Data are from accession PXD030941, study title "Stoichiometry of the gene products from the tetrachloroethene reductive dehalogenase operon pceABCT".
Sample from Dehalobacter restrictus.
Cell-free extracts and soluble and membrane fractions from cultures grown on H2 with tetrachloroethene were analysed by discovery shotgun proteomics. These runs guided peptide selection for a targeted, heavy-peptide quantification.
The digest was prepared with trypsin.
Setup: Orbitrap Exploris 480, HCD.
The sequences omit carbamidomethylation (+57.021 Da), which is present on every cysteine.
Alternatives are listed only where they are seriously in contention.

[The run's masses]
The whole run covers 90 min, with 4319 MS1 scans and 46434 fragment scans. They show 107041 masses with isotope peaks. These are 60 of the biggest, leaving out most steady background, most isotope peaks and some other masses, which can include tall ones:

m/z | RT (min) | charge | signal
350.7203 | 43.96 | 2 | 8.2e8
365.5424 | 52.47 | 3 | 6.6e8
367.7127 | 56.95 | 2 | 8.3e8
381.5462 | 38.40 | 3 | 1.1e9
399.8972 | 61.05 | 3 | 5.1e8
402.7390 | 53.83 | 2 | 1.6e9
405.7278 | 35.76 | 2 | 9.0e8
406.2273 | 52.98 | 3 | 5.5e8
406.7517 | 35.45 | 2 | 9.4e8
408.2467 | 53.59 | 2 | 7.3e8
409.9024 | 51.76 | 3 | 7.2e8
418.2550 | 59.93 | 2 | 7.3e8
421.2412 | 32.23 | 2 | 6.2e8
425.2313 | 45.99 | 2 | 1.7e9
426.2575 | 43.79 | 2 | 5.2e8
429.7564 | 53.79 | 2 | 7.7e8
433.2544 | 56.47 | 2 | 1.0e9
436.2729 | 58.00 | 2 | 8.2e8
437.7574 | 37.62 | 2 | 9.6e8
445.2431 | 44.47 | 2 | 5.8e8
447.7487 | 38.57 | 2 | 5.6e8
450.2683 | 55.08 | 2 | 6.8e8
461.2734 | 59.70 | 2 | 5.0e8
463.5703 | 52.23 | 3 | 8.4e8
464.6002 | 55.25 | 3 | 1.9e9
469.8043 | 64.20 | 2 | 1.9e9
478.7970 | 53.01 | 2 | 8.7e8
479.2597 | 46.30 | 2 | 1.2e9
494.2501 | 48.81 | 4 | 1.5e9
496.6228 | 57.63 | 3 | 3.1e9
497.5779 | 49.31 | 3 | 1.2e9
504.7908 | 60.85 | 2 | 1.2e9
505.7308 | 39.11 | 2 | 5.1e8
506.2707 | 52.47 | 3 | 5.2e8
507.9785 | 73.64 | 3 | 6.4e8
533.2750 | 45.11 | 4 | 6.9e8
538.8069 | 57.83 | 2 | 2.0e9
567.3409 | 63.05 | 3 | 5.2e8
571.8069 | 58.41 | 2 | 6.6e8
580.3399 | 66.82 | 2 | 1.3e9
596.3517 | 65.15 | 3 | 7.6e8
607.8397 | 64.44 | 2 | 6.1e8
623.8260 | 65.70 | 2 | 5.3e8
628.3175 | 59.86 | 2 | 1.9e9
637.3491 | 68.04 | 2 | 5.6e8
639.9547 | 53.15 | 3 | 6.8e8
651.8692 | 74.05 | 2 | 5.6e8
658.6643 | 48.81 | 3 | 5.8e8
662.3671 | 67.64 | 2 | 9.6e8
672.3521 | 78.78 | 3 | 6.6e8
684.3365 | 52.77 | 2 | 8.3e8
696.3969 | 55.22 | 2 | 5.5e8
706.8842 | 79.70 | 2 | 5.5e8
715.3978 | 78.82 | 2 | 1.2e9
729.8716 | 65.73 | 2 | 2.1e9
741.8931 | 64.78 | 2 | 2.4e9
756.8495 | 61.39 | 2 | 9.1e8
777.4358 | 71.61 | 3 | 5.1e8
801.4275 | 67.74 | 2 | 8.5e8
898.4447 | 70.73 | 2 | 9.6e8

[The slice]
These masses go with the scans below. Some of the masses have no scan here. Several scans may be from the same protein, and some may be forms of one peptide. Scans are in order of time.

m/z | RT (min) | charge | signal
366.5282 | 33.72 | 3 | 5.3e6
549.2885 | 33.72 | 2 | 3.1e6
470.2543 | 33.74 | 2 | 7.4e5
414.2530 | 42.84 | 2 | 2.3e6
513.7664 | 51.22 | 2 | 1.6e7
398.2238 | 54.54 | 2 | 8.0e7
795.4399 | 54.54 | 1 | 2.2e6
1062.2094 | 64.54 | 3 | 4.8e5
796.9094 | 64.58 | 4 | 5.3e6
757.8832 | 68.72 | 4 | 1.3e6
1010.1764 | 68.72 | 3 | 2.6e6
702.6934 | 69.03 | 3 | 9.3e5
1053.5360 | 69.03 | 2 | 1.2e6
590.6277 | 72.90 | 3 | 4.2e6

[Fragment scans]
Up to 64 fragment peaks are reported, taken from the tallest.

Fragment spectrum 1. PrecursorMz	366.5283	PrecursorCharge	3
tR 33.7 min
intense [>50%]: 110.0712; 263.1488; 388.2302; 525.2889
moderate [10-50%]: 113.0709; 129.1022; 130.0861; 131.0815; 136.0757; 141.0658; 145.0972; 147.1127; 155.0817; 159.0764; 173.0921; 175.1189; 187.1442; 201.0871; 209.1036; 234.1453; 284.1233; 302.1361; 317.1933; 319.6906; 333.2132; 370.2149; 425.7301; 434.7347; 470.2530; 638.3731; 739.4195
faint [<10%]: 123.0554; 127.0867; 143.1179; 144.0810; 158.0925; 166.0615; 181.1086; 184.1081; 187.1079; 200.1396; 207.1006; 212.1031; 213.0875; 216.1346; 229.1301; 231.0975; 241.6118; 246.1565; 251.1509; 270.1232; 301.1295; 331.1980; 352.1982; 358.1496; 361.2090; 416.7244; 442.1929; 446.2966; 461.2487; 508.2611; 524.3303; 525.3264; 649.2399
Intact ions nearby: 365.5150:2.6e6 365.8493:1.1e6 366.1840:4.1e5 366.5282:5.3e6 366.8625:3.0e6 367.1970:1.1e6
ID: GTAETIHAAAR
ID confidence: high
Protein: 2-oxoglutarate oxidoreductase (GQ588_09200, A0A857DIN1)
Interpreted peaks: 525.29 y5+, 263.15 y5++, 388.23 y4+, 110.07 imm. H, 131.08 a2+, 425.73 y8-H2O++, 159.08 b2+, 201.09 internal-AE, 173.09 internal-TA, 739.42 y7+, 638.37 y6+, 317.19 y3+, 141.07 b2-H2O+, 302.14 internal-TAE, 370.21 y7++, 175.12 y1+, 470.25 y9++, 284.12 internal-TAE-H2O, 319.69 y6++, 434.73 y8++, 209.10 internal-HA, 145.10 internal-TA-CO, 155.08 internal-TA-H2O, 212.10 b3-H2O+, 246.16 y2+, 508.26 y5-NH3+, 231.10 internal-ET, 229.13 y2-NH3+, 251.15 internal-IH, 361.21 y7-H2O++, 158.09 y1-NH3+, 213.09 internal-ET-H2O, 181.11 internal-HA-CO, 352.20 internal-TIH, 461.25 y9-H2O++, 442.19 b5-H2O+

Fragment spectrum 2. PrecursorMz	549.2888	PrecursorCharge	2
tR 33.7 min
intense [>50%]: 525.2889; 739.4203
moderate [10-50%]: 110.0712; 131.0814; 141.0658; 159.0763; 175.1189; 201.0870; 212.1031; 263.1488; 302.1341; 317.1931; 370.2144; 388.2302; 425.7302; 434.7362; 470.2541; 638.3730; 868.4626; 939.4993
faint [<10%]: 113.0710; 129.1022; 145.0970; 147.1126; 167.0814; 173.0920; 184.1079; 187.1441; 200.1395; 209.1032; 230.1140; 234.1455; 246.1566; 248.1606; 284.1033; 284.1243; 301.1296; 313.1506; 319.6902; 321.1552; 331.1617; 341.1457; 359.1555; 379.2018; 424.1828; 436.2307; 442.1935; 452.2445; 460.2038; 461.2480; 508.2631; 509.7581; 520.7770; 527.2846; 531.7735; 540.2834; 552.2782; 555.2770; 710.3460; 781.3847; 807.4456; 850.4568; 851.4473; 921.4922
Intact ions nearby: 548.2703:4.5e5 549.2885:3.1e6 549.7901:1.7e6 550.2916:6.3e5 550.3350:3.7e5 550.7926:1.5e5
Same neutral mass as scan 1, in a different charge state and at about the same time. Shared peaks include that scan's y5+, y5++, y6+, y6++, y7+, y7++, y8++ and y9++.
ID: GTAETIHAAAR
ID confidence: high
Protein: 2-oxoglutarate oxidoreductase (GQ588_09200, A0A857DIN1)
Interpreted peaks: 525.29 y5+, 739.42 y7+, 638.37 y6+, 388.23 y4+, 212.10 b3-H2O+, 868.46 y8+, 939.50 y9+, 263.15 y5++, 470.25 y9++, 141.07 b2-H2O+, 175.12 y1+, 317.19 y3+, 159.08 b2+, 131.08 a2+, 201.09 internal-AE, 110.07 imm. H, 370.21 y7++, 302.13 internal-TAE, 425.73 y8-H2O++, 434.74 y8++, 442.19 b5-H2O+, 540.28 p-H2O++, 173.09 internal-TA, 508.26 y5-NH3+, 246.16 y2+, 460.20 b5+, 520.78 y10++, 359.16 b4+, 341.15 b4-H2O+, 331.16 a4+, 284.12 internal-TAE-H2O, 319.69 y6++, 209.10 internal-HA, 850.46 y8-H2O+, 461.25 y9-H2O++, 230.11 b3+, 555.28 b6-H2O+, 710.35 b7+, 921.49 y9-H2O+, 145.10 internal-TA-CO, 781.38 b8+

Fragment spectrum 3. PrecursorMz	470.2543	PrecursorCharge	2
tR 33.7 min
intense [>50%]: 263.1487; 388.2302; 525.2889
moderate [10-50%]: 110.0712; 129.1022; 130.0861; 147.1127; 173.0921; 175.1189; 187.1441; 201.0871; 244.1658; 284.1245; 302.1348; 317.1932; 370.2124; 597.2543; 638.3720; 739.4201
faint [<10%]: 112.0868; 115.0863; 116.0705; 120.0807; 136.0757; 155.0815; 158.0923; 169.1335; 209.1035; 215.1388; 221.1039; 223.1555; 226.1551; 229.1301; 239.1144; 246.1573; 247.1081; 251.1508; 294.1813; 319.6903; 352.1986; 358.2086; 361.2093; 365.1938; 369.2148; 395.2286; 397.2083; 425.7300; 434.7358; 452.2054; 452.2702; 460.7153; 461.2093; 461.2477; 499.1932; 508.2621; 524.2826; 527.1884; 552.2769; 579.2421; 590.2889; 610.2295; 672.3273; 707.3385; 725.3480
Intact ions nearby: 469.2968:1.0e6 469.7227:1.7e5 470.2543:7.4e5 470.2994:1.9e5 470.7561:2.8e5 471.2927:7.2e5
Against scan 2, this peptide measures about 158.07 Da lighter. Shared peaks include scan 2's y4+, y5+, y5++, y6+, y6++, y7+, y7++ and y8++. Moved by the same mass: scan 2's b4+ to 201.09 (b2+ here), b5+ to 302.13 (b3+ here), b7+ to 552.28 (b5+ here).
ID: AETIHAAAR
ID confidence: high
Protein: 2-oxoglutarate oxidoreductase (GQ588_09200, A0A857DIN1)
Interpreted peaks: 525.29 y5+, 263.15 y5++, 388.23 y4+, 201.09 b2+, 739.42 y7+, 110.07 imm. H, 175.12 y1+, 302.13 b3+, 187.14 internal-TI-CO, 173.09 a2+, 638.37 y6+, 284.12 b3-H2O+, 317.19 y3+, 370.21 y7++, 425.73 y8-H2O++, 319.69 y6++, 158.09 y1-NH3+, 112.09 imm. R-NH3, 209.10 internal-HA, 508.26 y5-NH3+, 251.15 internal-IH, 461.25 p-H2O++, 352.20 internal-TIH, 229.13 y2-NH3+, 215.14 internal-TI, 246.16 y2+, 361.21 y7-H2O++, 552.28 b5+, 434.74 y8++, 223.16 internal-IH-CO, 397.21 b4-H2O+, 524.28 a5+

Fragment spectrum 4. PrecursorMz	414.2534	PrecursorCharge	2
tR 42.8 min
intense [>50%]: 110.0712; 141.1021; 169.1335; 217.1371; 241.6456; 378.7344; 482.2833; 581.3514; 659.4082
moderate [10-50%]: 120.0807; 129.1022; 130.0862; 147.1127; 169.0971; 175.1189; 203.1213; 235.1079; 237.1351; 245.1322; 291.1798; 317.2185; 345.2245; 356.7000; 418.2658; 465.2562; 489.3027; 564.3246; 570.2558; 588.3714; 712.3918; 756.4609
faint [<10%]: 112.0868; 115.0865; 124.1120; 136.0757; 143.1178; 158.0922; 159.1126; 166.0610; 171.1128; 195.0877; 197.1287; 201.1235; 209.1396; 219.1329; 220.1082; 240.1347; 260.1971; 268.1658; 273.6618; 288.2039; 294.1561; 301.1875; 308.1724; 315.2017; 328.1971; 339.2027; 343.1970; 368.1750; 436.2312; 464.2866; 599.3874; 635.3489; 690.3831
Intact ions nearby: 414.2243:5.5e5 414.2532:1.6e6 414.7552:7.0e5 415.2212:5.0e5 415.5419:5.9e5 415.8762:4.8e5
ID: APAVATGLK
ID confidence: low
Alternative assignments: APAVATGIK, very low
Protein: 2-oxoglutarate oxidoreductase (GQ588_09200, A0A857DIN1)
Interpreted peaks under the best match: 659.41 y7+, 141.10 a2+, 378.73 y8++, 588.37 y6+, 169.10 b2+, 129.10 y1-H2O+, 147.11 y1+, 489.30 y5+, 130.09 y1-NH3+, 756.46 y8+, 418.27 y4+, 317.22 y3+, 240.13 b3+, 201.12 y4-NH3++, 268.17 internal-PAV, 260.20 y2+, 339.20 b4+, 343.20 internal-AVAT

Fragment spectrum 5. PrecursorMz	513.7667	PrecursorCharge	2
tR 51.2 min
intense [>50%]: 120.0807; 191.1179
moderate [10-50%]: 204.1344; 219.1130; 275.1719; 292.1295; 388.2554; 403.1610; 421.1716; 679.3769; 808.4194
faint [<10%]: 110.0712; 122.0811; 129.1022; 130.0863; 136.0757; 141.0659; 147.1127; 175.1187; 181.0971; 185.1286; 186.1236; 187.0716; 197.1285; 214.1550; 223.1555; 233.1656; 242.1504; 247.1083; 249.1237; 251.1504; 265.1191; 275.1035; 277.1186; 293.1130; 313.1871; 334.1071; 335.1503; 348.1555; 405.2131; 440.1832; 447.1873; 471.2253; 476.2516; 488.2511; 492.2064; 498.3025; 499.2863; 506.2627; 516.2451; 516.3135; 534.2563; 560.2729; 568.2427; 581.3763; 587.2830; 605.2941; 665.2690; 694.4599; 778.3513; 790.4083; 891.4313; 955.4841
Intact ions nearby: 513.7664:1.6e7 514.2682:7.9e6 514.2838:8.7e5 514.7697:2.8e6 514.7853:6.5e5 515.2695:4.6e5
ID: AFEYQIAGK
ID confidence: high
Protein: 2-oxoglutarate oxidoreductase (GQ588_09200, A0A857DIN1)
Interpreted peaks: 120.08 imm. F, 191.12 a2+, 808.42 y7+, 679.38 y6+, 275.17 y3+, 219.11 b2+, 388.26 y4+, 403.16 internal-EYQ-H2O, 421.17 internal-EYQ, 204.13 y2+, 292.13 internal-YQ, 249.12 internal-FE-CO, 516.31 y5+, 129.10 y1-H2O+, 277.12 internal-FE, 499.29 y5-NH3+, 147.11 y1+, 790.41 y7-H2O+, 136.08 imm. Y, 275.10 internal-EY-H2O, 534.26 internal-EYQI, 405.21 internal-YQI, 348.16 b3+, 130.09 y1-NH3+, 186.12 y2-H2O+, 955.48 y8+, 242.15 internal-QI, 293.11 internal-EY, 476.25 internal-YQIA, 568.24 internal-FEYQ, 265.12 internal-EY-CO, 214.16 internal-QI-CO, 185.13 internal-IA, 313.19 internal-QIA, 440.18 internal-FEY
Probable co-eluting peptide: ADM[Oxidation]LAHLLK (2+), giving 187.07 b2+, 334.11 b3+, 447.19 b4+, 581.38 y5+, 694.46 y6+

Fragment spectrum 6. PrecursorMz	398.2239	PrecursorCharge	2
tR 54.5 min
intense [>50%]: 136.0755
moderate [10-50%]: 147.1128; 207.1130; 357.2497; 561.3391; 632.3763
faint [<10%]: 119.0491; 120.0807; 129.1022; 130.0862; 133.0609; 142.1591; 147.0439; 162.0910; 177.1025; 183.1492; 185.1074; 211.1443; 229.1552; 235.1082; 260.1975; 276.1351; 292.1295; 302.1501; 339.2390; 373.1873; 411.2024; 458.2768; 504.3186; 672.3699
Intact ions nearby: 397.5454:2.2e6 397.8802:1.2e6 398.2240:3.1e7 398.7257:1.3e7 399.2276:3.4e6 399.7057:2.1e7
ID: YAGFPLK
ID confidence: high
Protein: 2-oxoglutarate oxidoreductase (GQ588_09200, A0A857DIN1)
Interpreted peaks: 136.08 imm. Y, 357.25 y3+, 207.11 a2+, 632.38 y6+, 561.34 y5+, 147.11 y1+, 183.15 internal-PL-CO, 129.10 y1-H2O+, 211.14 internal-PL, 235.11 b2+, 120.08 imm. F, 260.20 y2+, 302.15 internal-GFP, 130.09 y1-NH3+, 504.32 y4+, 373.19 internal-AGFP, 292.13 b3+, 339.24 y3-H2O+, 276.14 internal-AGF

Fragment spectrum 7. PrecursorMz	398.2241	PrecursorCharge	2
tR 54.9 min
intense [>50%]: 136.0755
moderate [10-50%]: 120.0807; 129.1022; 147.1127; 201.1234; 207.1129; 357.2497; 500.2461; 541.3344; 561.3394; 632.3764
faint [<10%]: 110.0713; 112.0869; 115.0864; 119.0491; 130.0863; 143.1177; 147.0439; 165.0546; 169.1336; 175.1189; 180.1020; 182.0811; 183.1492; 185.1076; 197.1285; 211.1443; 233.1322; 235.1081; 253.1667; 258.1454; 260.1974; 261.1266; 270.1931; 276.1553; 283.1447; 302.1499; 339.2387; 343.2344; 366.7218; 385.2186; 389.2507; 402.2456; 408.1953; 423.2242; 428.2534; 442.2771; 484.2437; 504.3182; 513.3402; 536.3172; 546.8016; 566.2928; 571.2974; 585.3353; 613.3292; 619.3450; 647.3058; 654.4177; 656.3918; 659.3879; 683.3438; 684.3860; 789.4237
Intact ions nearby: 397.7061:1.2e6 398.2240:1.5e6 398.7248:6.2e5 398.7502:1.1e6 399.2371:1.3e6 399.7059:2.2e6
Same precursor as scan 6 and at about the same time. Shared peaks include scan 6's b2+, y1+, y2+, y3+, y4+, y5+ and y6+.
ID: YAGFPLK
ID confidence: high
Protein: 2-oxoglutarate oxidoreductase (GQ588_09200, A0A857DIN1)
Interpreted peaks: 136.08 imm. Y, 120.08 imm. F, 357.25 y3+, 207.11 a2+, 632.38 y6+, 147.11 y1+, 129.10 y1-H2O+, 561.34 y5+, 130.09 y1-NH3+, 183.15 internal-PL-CO, 211.14 internal-PL, 235.11 b2+, 260.20 y2+, 302.15 internal-GFP, 504.32 y4+, 339.24 y3-H2O+

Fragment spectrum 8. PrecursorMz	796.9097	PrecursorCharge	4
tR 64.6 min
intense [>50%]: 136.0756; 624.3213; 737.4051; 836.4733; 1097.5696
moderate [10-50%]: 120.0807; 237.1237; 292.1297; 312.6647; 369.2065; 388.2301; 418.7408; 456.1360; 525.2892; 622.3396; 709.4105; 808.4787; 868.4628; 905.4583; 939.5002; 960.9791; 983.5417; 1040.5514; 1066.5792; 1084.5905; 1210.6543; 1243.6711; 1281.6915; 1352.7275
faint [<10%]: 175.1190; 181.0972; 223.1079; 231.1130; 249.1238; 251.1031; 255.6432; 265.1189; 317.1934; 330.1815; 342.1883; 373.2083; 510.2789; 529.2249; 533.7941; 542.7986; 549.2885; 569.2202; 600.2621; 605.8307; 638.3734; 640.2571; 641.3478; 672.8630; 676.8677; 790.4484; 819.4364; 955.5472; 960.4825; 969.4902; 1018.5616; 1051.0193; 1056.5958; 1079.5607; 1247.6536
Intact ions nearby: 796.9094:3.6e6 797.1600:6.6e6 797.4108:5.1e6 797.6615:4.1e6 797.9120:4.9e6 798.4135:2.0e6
Compared with scan 1, this peptide measures about 2087.05 Da heavier. Recurring here: that scan's y1+, y3+, y4+, y5+ and y6+.
ID: RANPANIVFTYQGDGDLAAIGTAETIHAAAR
ID confidence: high
Protein: 2-oxoglutarate oxidoreductase (GQ588_09200, A0A857DIN1)
Interpreted peaks: 1097.57 y11+, 737.41 b7+, 836.47 b8+, 624.32 b6+, 136.08 imm. Y, 120.08 imm. F, 1210.65 y12+, 1281.69 y13+, 983.54 b9+, 369.21 b7++, 525.29 y5+, 1084.59 b10+, 1066.58 b10-H2O+, 418.74 b8++, 1040.55 y10+, 905.46 y19++, 939.50 y9+, 1352.73 y14+, 709.41 a7+, 868.46 y8+, 808.48 a8+, 312.66 b6++, 237.12 internal-TY-CO, 292.13 internal-YQ, 960.98 y20-NH3++, 388.23 y4+, 342.19 b3+, 549.29 y11++, 1247.65 b11+, 969.49 y20++, 641.35 y13++, 510.28 b5+, 955.55 a9+, 175.12 y1+, 638.37 y6+, 317.19 y3+, 255.64 b5++, 676.87 y14++, 605.83 y12++, 542.80 b10++, 533.79 b10-H2O++, 231.11 internal-FT-H2O, 249.12 internal-FT, 819.44 y17++, 960.48 y20-H2O++, 1056.60 a10+, 1079.56 y11-H2O+, 1051.02 y21++, 265.12 internal-TY

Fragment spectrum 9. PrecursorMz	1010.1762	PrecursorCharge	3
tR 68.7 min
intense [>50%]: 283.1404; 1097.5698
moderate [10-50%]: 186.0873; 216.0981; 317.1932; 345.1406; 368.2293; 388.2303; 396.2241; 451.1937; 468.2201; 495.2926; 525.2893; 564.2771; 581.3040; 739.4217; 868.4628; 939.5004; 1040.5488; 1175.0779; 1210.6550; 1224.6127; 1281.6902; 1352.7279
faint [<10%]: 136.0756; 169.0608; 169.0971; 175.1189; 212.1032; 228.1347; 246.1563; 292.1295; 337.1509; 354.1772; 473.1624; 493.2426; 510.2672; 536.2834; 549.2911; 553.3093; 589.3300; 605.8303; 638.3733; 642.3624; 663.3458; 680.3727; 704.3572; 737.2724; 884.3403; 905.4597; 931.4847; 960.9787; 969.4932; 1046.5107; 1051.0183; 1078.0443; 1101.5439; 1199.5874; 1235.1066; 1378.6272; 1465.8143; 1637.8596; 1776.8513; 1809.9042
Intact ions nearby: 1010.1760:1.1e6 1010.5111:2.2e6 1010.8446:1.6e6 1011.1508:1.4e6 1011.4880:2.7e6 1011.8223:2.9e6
Against scan 8, the neutral mass is about 156.10 Da lighter. Shared peaks include scan 8's y11++, y12+, y12++, y13+, y14+, y19++, y20++ and y21++. Moved by the same mass: scan 8's b3+ to 186.09 (b2+ here), b5+ to 354.18 (b4+ here), b6+ to 468.22 (b5+ here), b7+ to 581.30 (b6+ here), b8+ to 680.37 (b7+ here).
ID: ANPANIVFTYQGDGDLAAIGTAETIHAAAR
ID confidence: high
Protein: 2-oxoglutarate oxidoreductase (GQ588_09200, A0A857DIN1)
Interpreted peaks: 1097.57 y11+, 283.14 b3+, 1281.69 y13+, 1210.66 y12+, 396.22 internal-PANI, 581.30 b6+, 525.29 y5+, 1352.73 y14+, 939.50 y9+, 186.09 b2+, 451.19 b5-NH3+, 1040.55 y10+, 564.28 b6-NH3+, 388.23 y4+, 868.46 y8+, 495.29 internal-PANIV, 1175.08 y23++, 739.42 y7+, 1224.61 y24++, 468.22 b5+, 317.19 y3+, 1101.54 y22++, 354.18 b4+, 169.10 internal-PA, 663.35 b7-NH3+, 680.37 b7+, 1465.81 y15+, 175.12 y1+, 638.37 y6+, 642.36 internal-PANIVF, 1051.02 y21++, 1809.90 y19+, 136.08 imm. Y, 1637.86 y17+, 246.16 y2+, 605.83 y12++, 337.15 b4-NH3+, 549.29 y11++, 212.10 internal-NP, 960.98 y20-NH3++, 969.49 y20++, 905.46 y19++, 292.13 internal-YQ, 169.06 b2-NH3+, 228.13 internal-NI, 553.31 a6+

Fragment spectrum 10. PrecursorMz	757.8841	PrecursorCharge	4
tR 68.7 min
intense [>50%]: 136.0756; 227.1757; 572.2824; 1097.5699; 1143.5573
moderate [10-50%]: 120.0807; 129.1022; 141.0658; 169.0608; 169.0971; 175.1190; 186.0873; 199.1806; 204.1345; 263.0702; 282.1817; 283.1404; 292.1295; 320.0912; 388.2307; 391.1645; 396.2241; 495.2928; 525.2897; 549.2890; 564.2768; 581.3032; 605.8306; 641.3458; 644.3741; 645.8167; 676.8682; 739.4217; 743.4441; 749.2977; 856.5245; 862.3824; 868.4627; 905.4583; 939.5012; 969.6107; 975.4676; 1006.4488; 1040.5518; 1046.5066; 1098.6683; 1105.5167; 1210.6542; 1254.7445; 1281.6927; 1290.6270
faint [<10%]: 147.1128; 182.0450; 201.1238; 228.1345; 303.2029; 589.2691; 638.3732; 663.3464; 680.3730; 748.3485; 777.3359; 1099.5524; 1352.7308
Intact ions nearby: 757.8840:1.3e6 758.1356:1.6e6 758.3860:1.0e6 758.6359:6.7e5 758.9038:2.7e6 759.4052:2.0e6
Same neutral mass as scan 9, in a different charge state and at about the same time. Shared peaks include scan 9's y10+, y11+, y11++, y12+, y12++, y13+, y14+ and y19++.
ID: ANPANIVFTYQGDGDLAAIGTAETIHAAAR
ID confidence: high
Protein: 2-oxoglutarate oxidoreductase (GQ588_09200, A0A857DIN1)
Interpreted peaks: 1097.57 y11+, 136.08 imm. Y, 120.08 imm. F, 1210.65 y12+, 186.09 b2+, 525.29 y5+, 283.14 b3+, 549.29 y11++, 939.50 y9+, 581.30 b6+, 396.22 internal-PANI, 868.46 y8+, 1281.69 y13+, 739.42 y7+, 169.10 internal-PA, 495.29 internal-PANIV, 1040.55 y10+, 905.46 y19++, 175.12 y1+, 605.83 y12++, 641.35 y13++, 388.23 y4+, 676.87 y14++, 292.13 internal-YQ, 169.06 b2-NH3+, 564.28 b6-NH3+, 1352.73 y14+, 680.37 b7+, 638.37 y6+, 663.35 b7-NH3+, 228.13 internal-NI

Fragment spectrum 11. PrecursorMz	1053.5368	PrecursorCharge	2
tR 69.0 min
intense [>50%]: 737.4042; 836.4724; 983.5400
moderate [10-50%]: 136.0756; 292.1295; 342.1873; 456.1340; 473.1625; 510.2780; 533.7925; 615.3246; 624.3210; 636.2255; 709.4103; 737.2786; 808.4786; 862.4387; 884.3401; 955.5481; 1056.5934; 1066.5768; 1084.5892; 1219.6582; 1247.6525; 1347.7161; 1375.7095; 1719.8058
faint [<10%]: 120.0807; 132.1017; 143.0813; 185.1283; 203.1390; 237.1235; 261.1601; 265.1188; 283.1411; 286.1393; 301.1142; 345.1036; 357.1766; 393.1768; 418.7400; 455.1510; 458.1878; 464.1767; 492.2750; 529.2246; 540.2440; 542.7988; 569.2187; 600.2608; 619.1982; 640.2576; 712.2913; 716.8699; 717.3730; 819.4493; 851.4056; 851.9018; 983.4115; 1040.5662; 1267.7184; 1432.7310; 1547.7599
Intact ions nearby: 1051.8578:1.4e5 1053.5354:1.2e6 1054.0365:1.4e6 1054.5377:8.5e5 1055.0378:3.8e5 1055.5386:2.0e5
Against scan 8, the neutral mass is about 1078.55 Da lighter. The peaks in common include scan 8's b5+, b6+, b7+, b8+, b9+, b10+, b10++ and b11+. Shifted by that mass: that scan's y12+ to 132.10 (y1+ here), y13+ to 203.14 (y2+ here).
ID: RANPANIVFTYQGDGDLAAI
ID confidence: high
Protein: 2-oxoglutarate oxidoreductase (GQ588_09200, A0A857DIN1)
Interpreted peaks: 836.47 b8+, 983.54 b9+, 737.40 b7+, 1084.59 b10+, 1247.65 b11+, 808.48 a8+, 1375.71 b12+, 709.41 a7+, 624.32 b6+, 342.19 b3+, 955.55 a9+, 136.08 imm. Y, 1219.66 a11+, 510.28 b5+, 292.13 internal-YQ, 1066.58 b10-H2O+, 533.79 b10-H2O++, 1719.81 b16+, 615.32 b11-H2O++, 1056.59 a10+, 1347.72 a12+, 120.08 imm. F, 345.10 internal-GDGD, 203.14 y2+, 1547.76 b14+, 540.24 internal-FTYQ, 851.90 b16-NH3++, 542.80 b10++, 185.13 y2-H2O+, 464.18 internal-YQGD, 357.18 internal-GDLA, 286.14 internal-GDL, 393.18 internal-TYQ, 1432.73 b13+, 132.10 y1+, 143.08 internal-AA, 265.12 internal-TY, 819.45 b8-NH3+, 851.41 b16-H2O++, 301.11 internal-QGD, 237.12 internal-TY-CO, 717.37 b13++ 13C, 716.87 b13++, 283.14 internal-ANP

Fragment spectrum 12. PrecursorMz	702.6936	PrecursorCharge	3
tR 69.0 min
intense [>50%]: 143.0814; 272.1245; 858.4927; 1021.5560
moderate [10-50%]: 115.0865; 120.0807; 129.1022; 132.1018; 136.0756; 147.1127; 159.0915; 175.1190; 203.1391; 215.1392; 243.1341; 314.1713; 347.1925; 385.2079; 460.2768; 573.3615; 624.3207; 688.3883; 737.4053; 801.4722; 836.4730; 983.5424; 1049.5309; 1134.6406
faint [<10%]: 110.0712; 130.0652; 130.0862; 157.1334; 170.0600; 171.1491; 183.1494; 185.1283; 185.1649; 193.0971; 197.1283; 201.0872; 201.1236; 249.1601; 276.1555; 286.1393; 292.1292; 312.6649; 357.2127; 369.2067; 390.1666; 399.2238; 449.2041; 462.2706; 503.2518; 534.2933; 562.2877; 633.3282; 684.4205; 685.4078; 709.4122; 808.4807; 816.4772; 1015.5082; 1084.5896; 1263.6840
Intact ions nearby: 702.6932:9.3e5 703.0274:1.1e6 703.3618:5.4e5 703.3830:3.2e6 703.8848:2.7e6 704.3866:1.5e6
The same neutral mass as scan 11, in a different charge state and at about the same time. Recurring here: that scan's b6+, b7+, b8+, b9+, b10+, y1+ and y2+.
ID: RANPANIVFTYQGDGDLAAI
ID confidence: fairly high
Protein: 2-oxoglutarate oxidoreductase (GQ588_09200, A0A857DIN1)
Interpreted peaks: 136.08 imm. Y, 120.08 imm. F, 737.41 b7+, 836.47 b8+, 624.32 b6+, 132.10 y1+, 203.14 y2+, 983.54 b9+, 1084.59 b10+, 709.41 a7+, 369.21 b7++, 312.66 b6++, 286.14 internal-GDL, 185.13 y2-H2O+, 808.48 a8+

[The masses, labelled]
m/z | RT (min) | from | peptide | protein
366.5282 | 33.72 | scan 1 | GTAETIHAAAR | 2-oxoglutarate oxidoreductase (A0A857DIN1)
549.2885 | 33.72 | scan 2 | GTAETIHAAAR | 2-oxoglutarate oxidoreductase (A0A857DIN1)
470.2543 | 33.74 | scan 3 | AETIHAAAR | 2-oxoglutarate oxidoreductase (A0A857DIN1)
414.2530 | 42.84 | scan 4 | APAVATGLK (I or L uncertain) | 2-oxoglutarate oxidoreductase (A0A857DIN1)
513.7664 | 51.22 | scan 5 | AFEYQIAGK | 2-oxoglutarate oxidoreductase (A0A857DIN1)
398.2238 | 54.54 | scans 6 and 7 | YAGFPLK | 2-oxoglutarate oxidoreductase (A0A857DIN1)
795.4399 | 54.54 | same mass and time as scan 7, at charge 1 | YAGFPLK | 2-oxoglutarate oxidoreductase (A0A857DIN1)
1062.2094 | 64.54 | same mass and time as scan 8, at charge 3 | RANPANIVFTYQGDGDLAAIGTAETIHAAAR | 2-oxoglutarate oxidoreductase (A0A857DIN1)
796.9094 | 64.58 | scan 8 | RANPANIVFTYQGDGDLAAIGTAETIHAAAR | 2-oxoglutarate oxidoreductase (A0A857DIN1)
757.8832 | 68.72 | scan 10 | ANPANIVFTYQGDGDLAAIGTAETIHAAAR | 2-oxoglutarate oxidoreductase (A0A857DIN1)
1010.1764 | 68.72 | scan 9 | ANPANIVFTYQGDGDLAAIGTAETIHAAAR | 2-oxoglutarate oxidoreductase (A0A857DIN1)
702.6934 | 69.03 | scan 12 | RANPANIVFTYQGDGDLAAI | 2-oxoglutarate oxidoreductase (A0A857DIN1)
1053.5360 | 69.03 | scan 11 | RANPANIVFTYQGDGDLAAI | 2-oxoglutarate oxidoreductase (A0A857DIN1)
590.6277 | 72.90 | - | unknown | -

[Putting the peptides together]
- Scans 1, 2, 3, 4, 5, 6, 7, 8, 9, 10, 11 and 12: 8 peptides of 2-oxoglutarate oxidoreductase (GQ588_09200, A0A857DIN1). These scans cover residues 72-111, 153-159 and 194-202 of its 247 residues.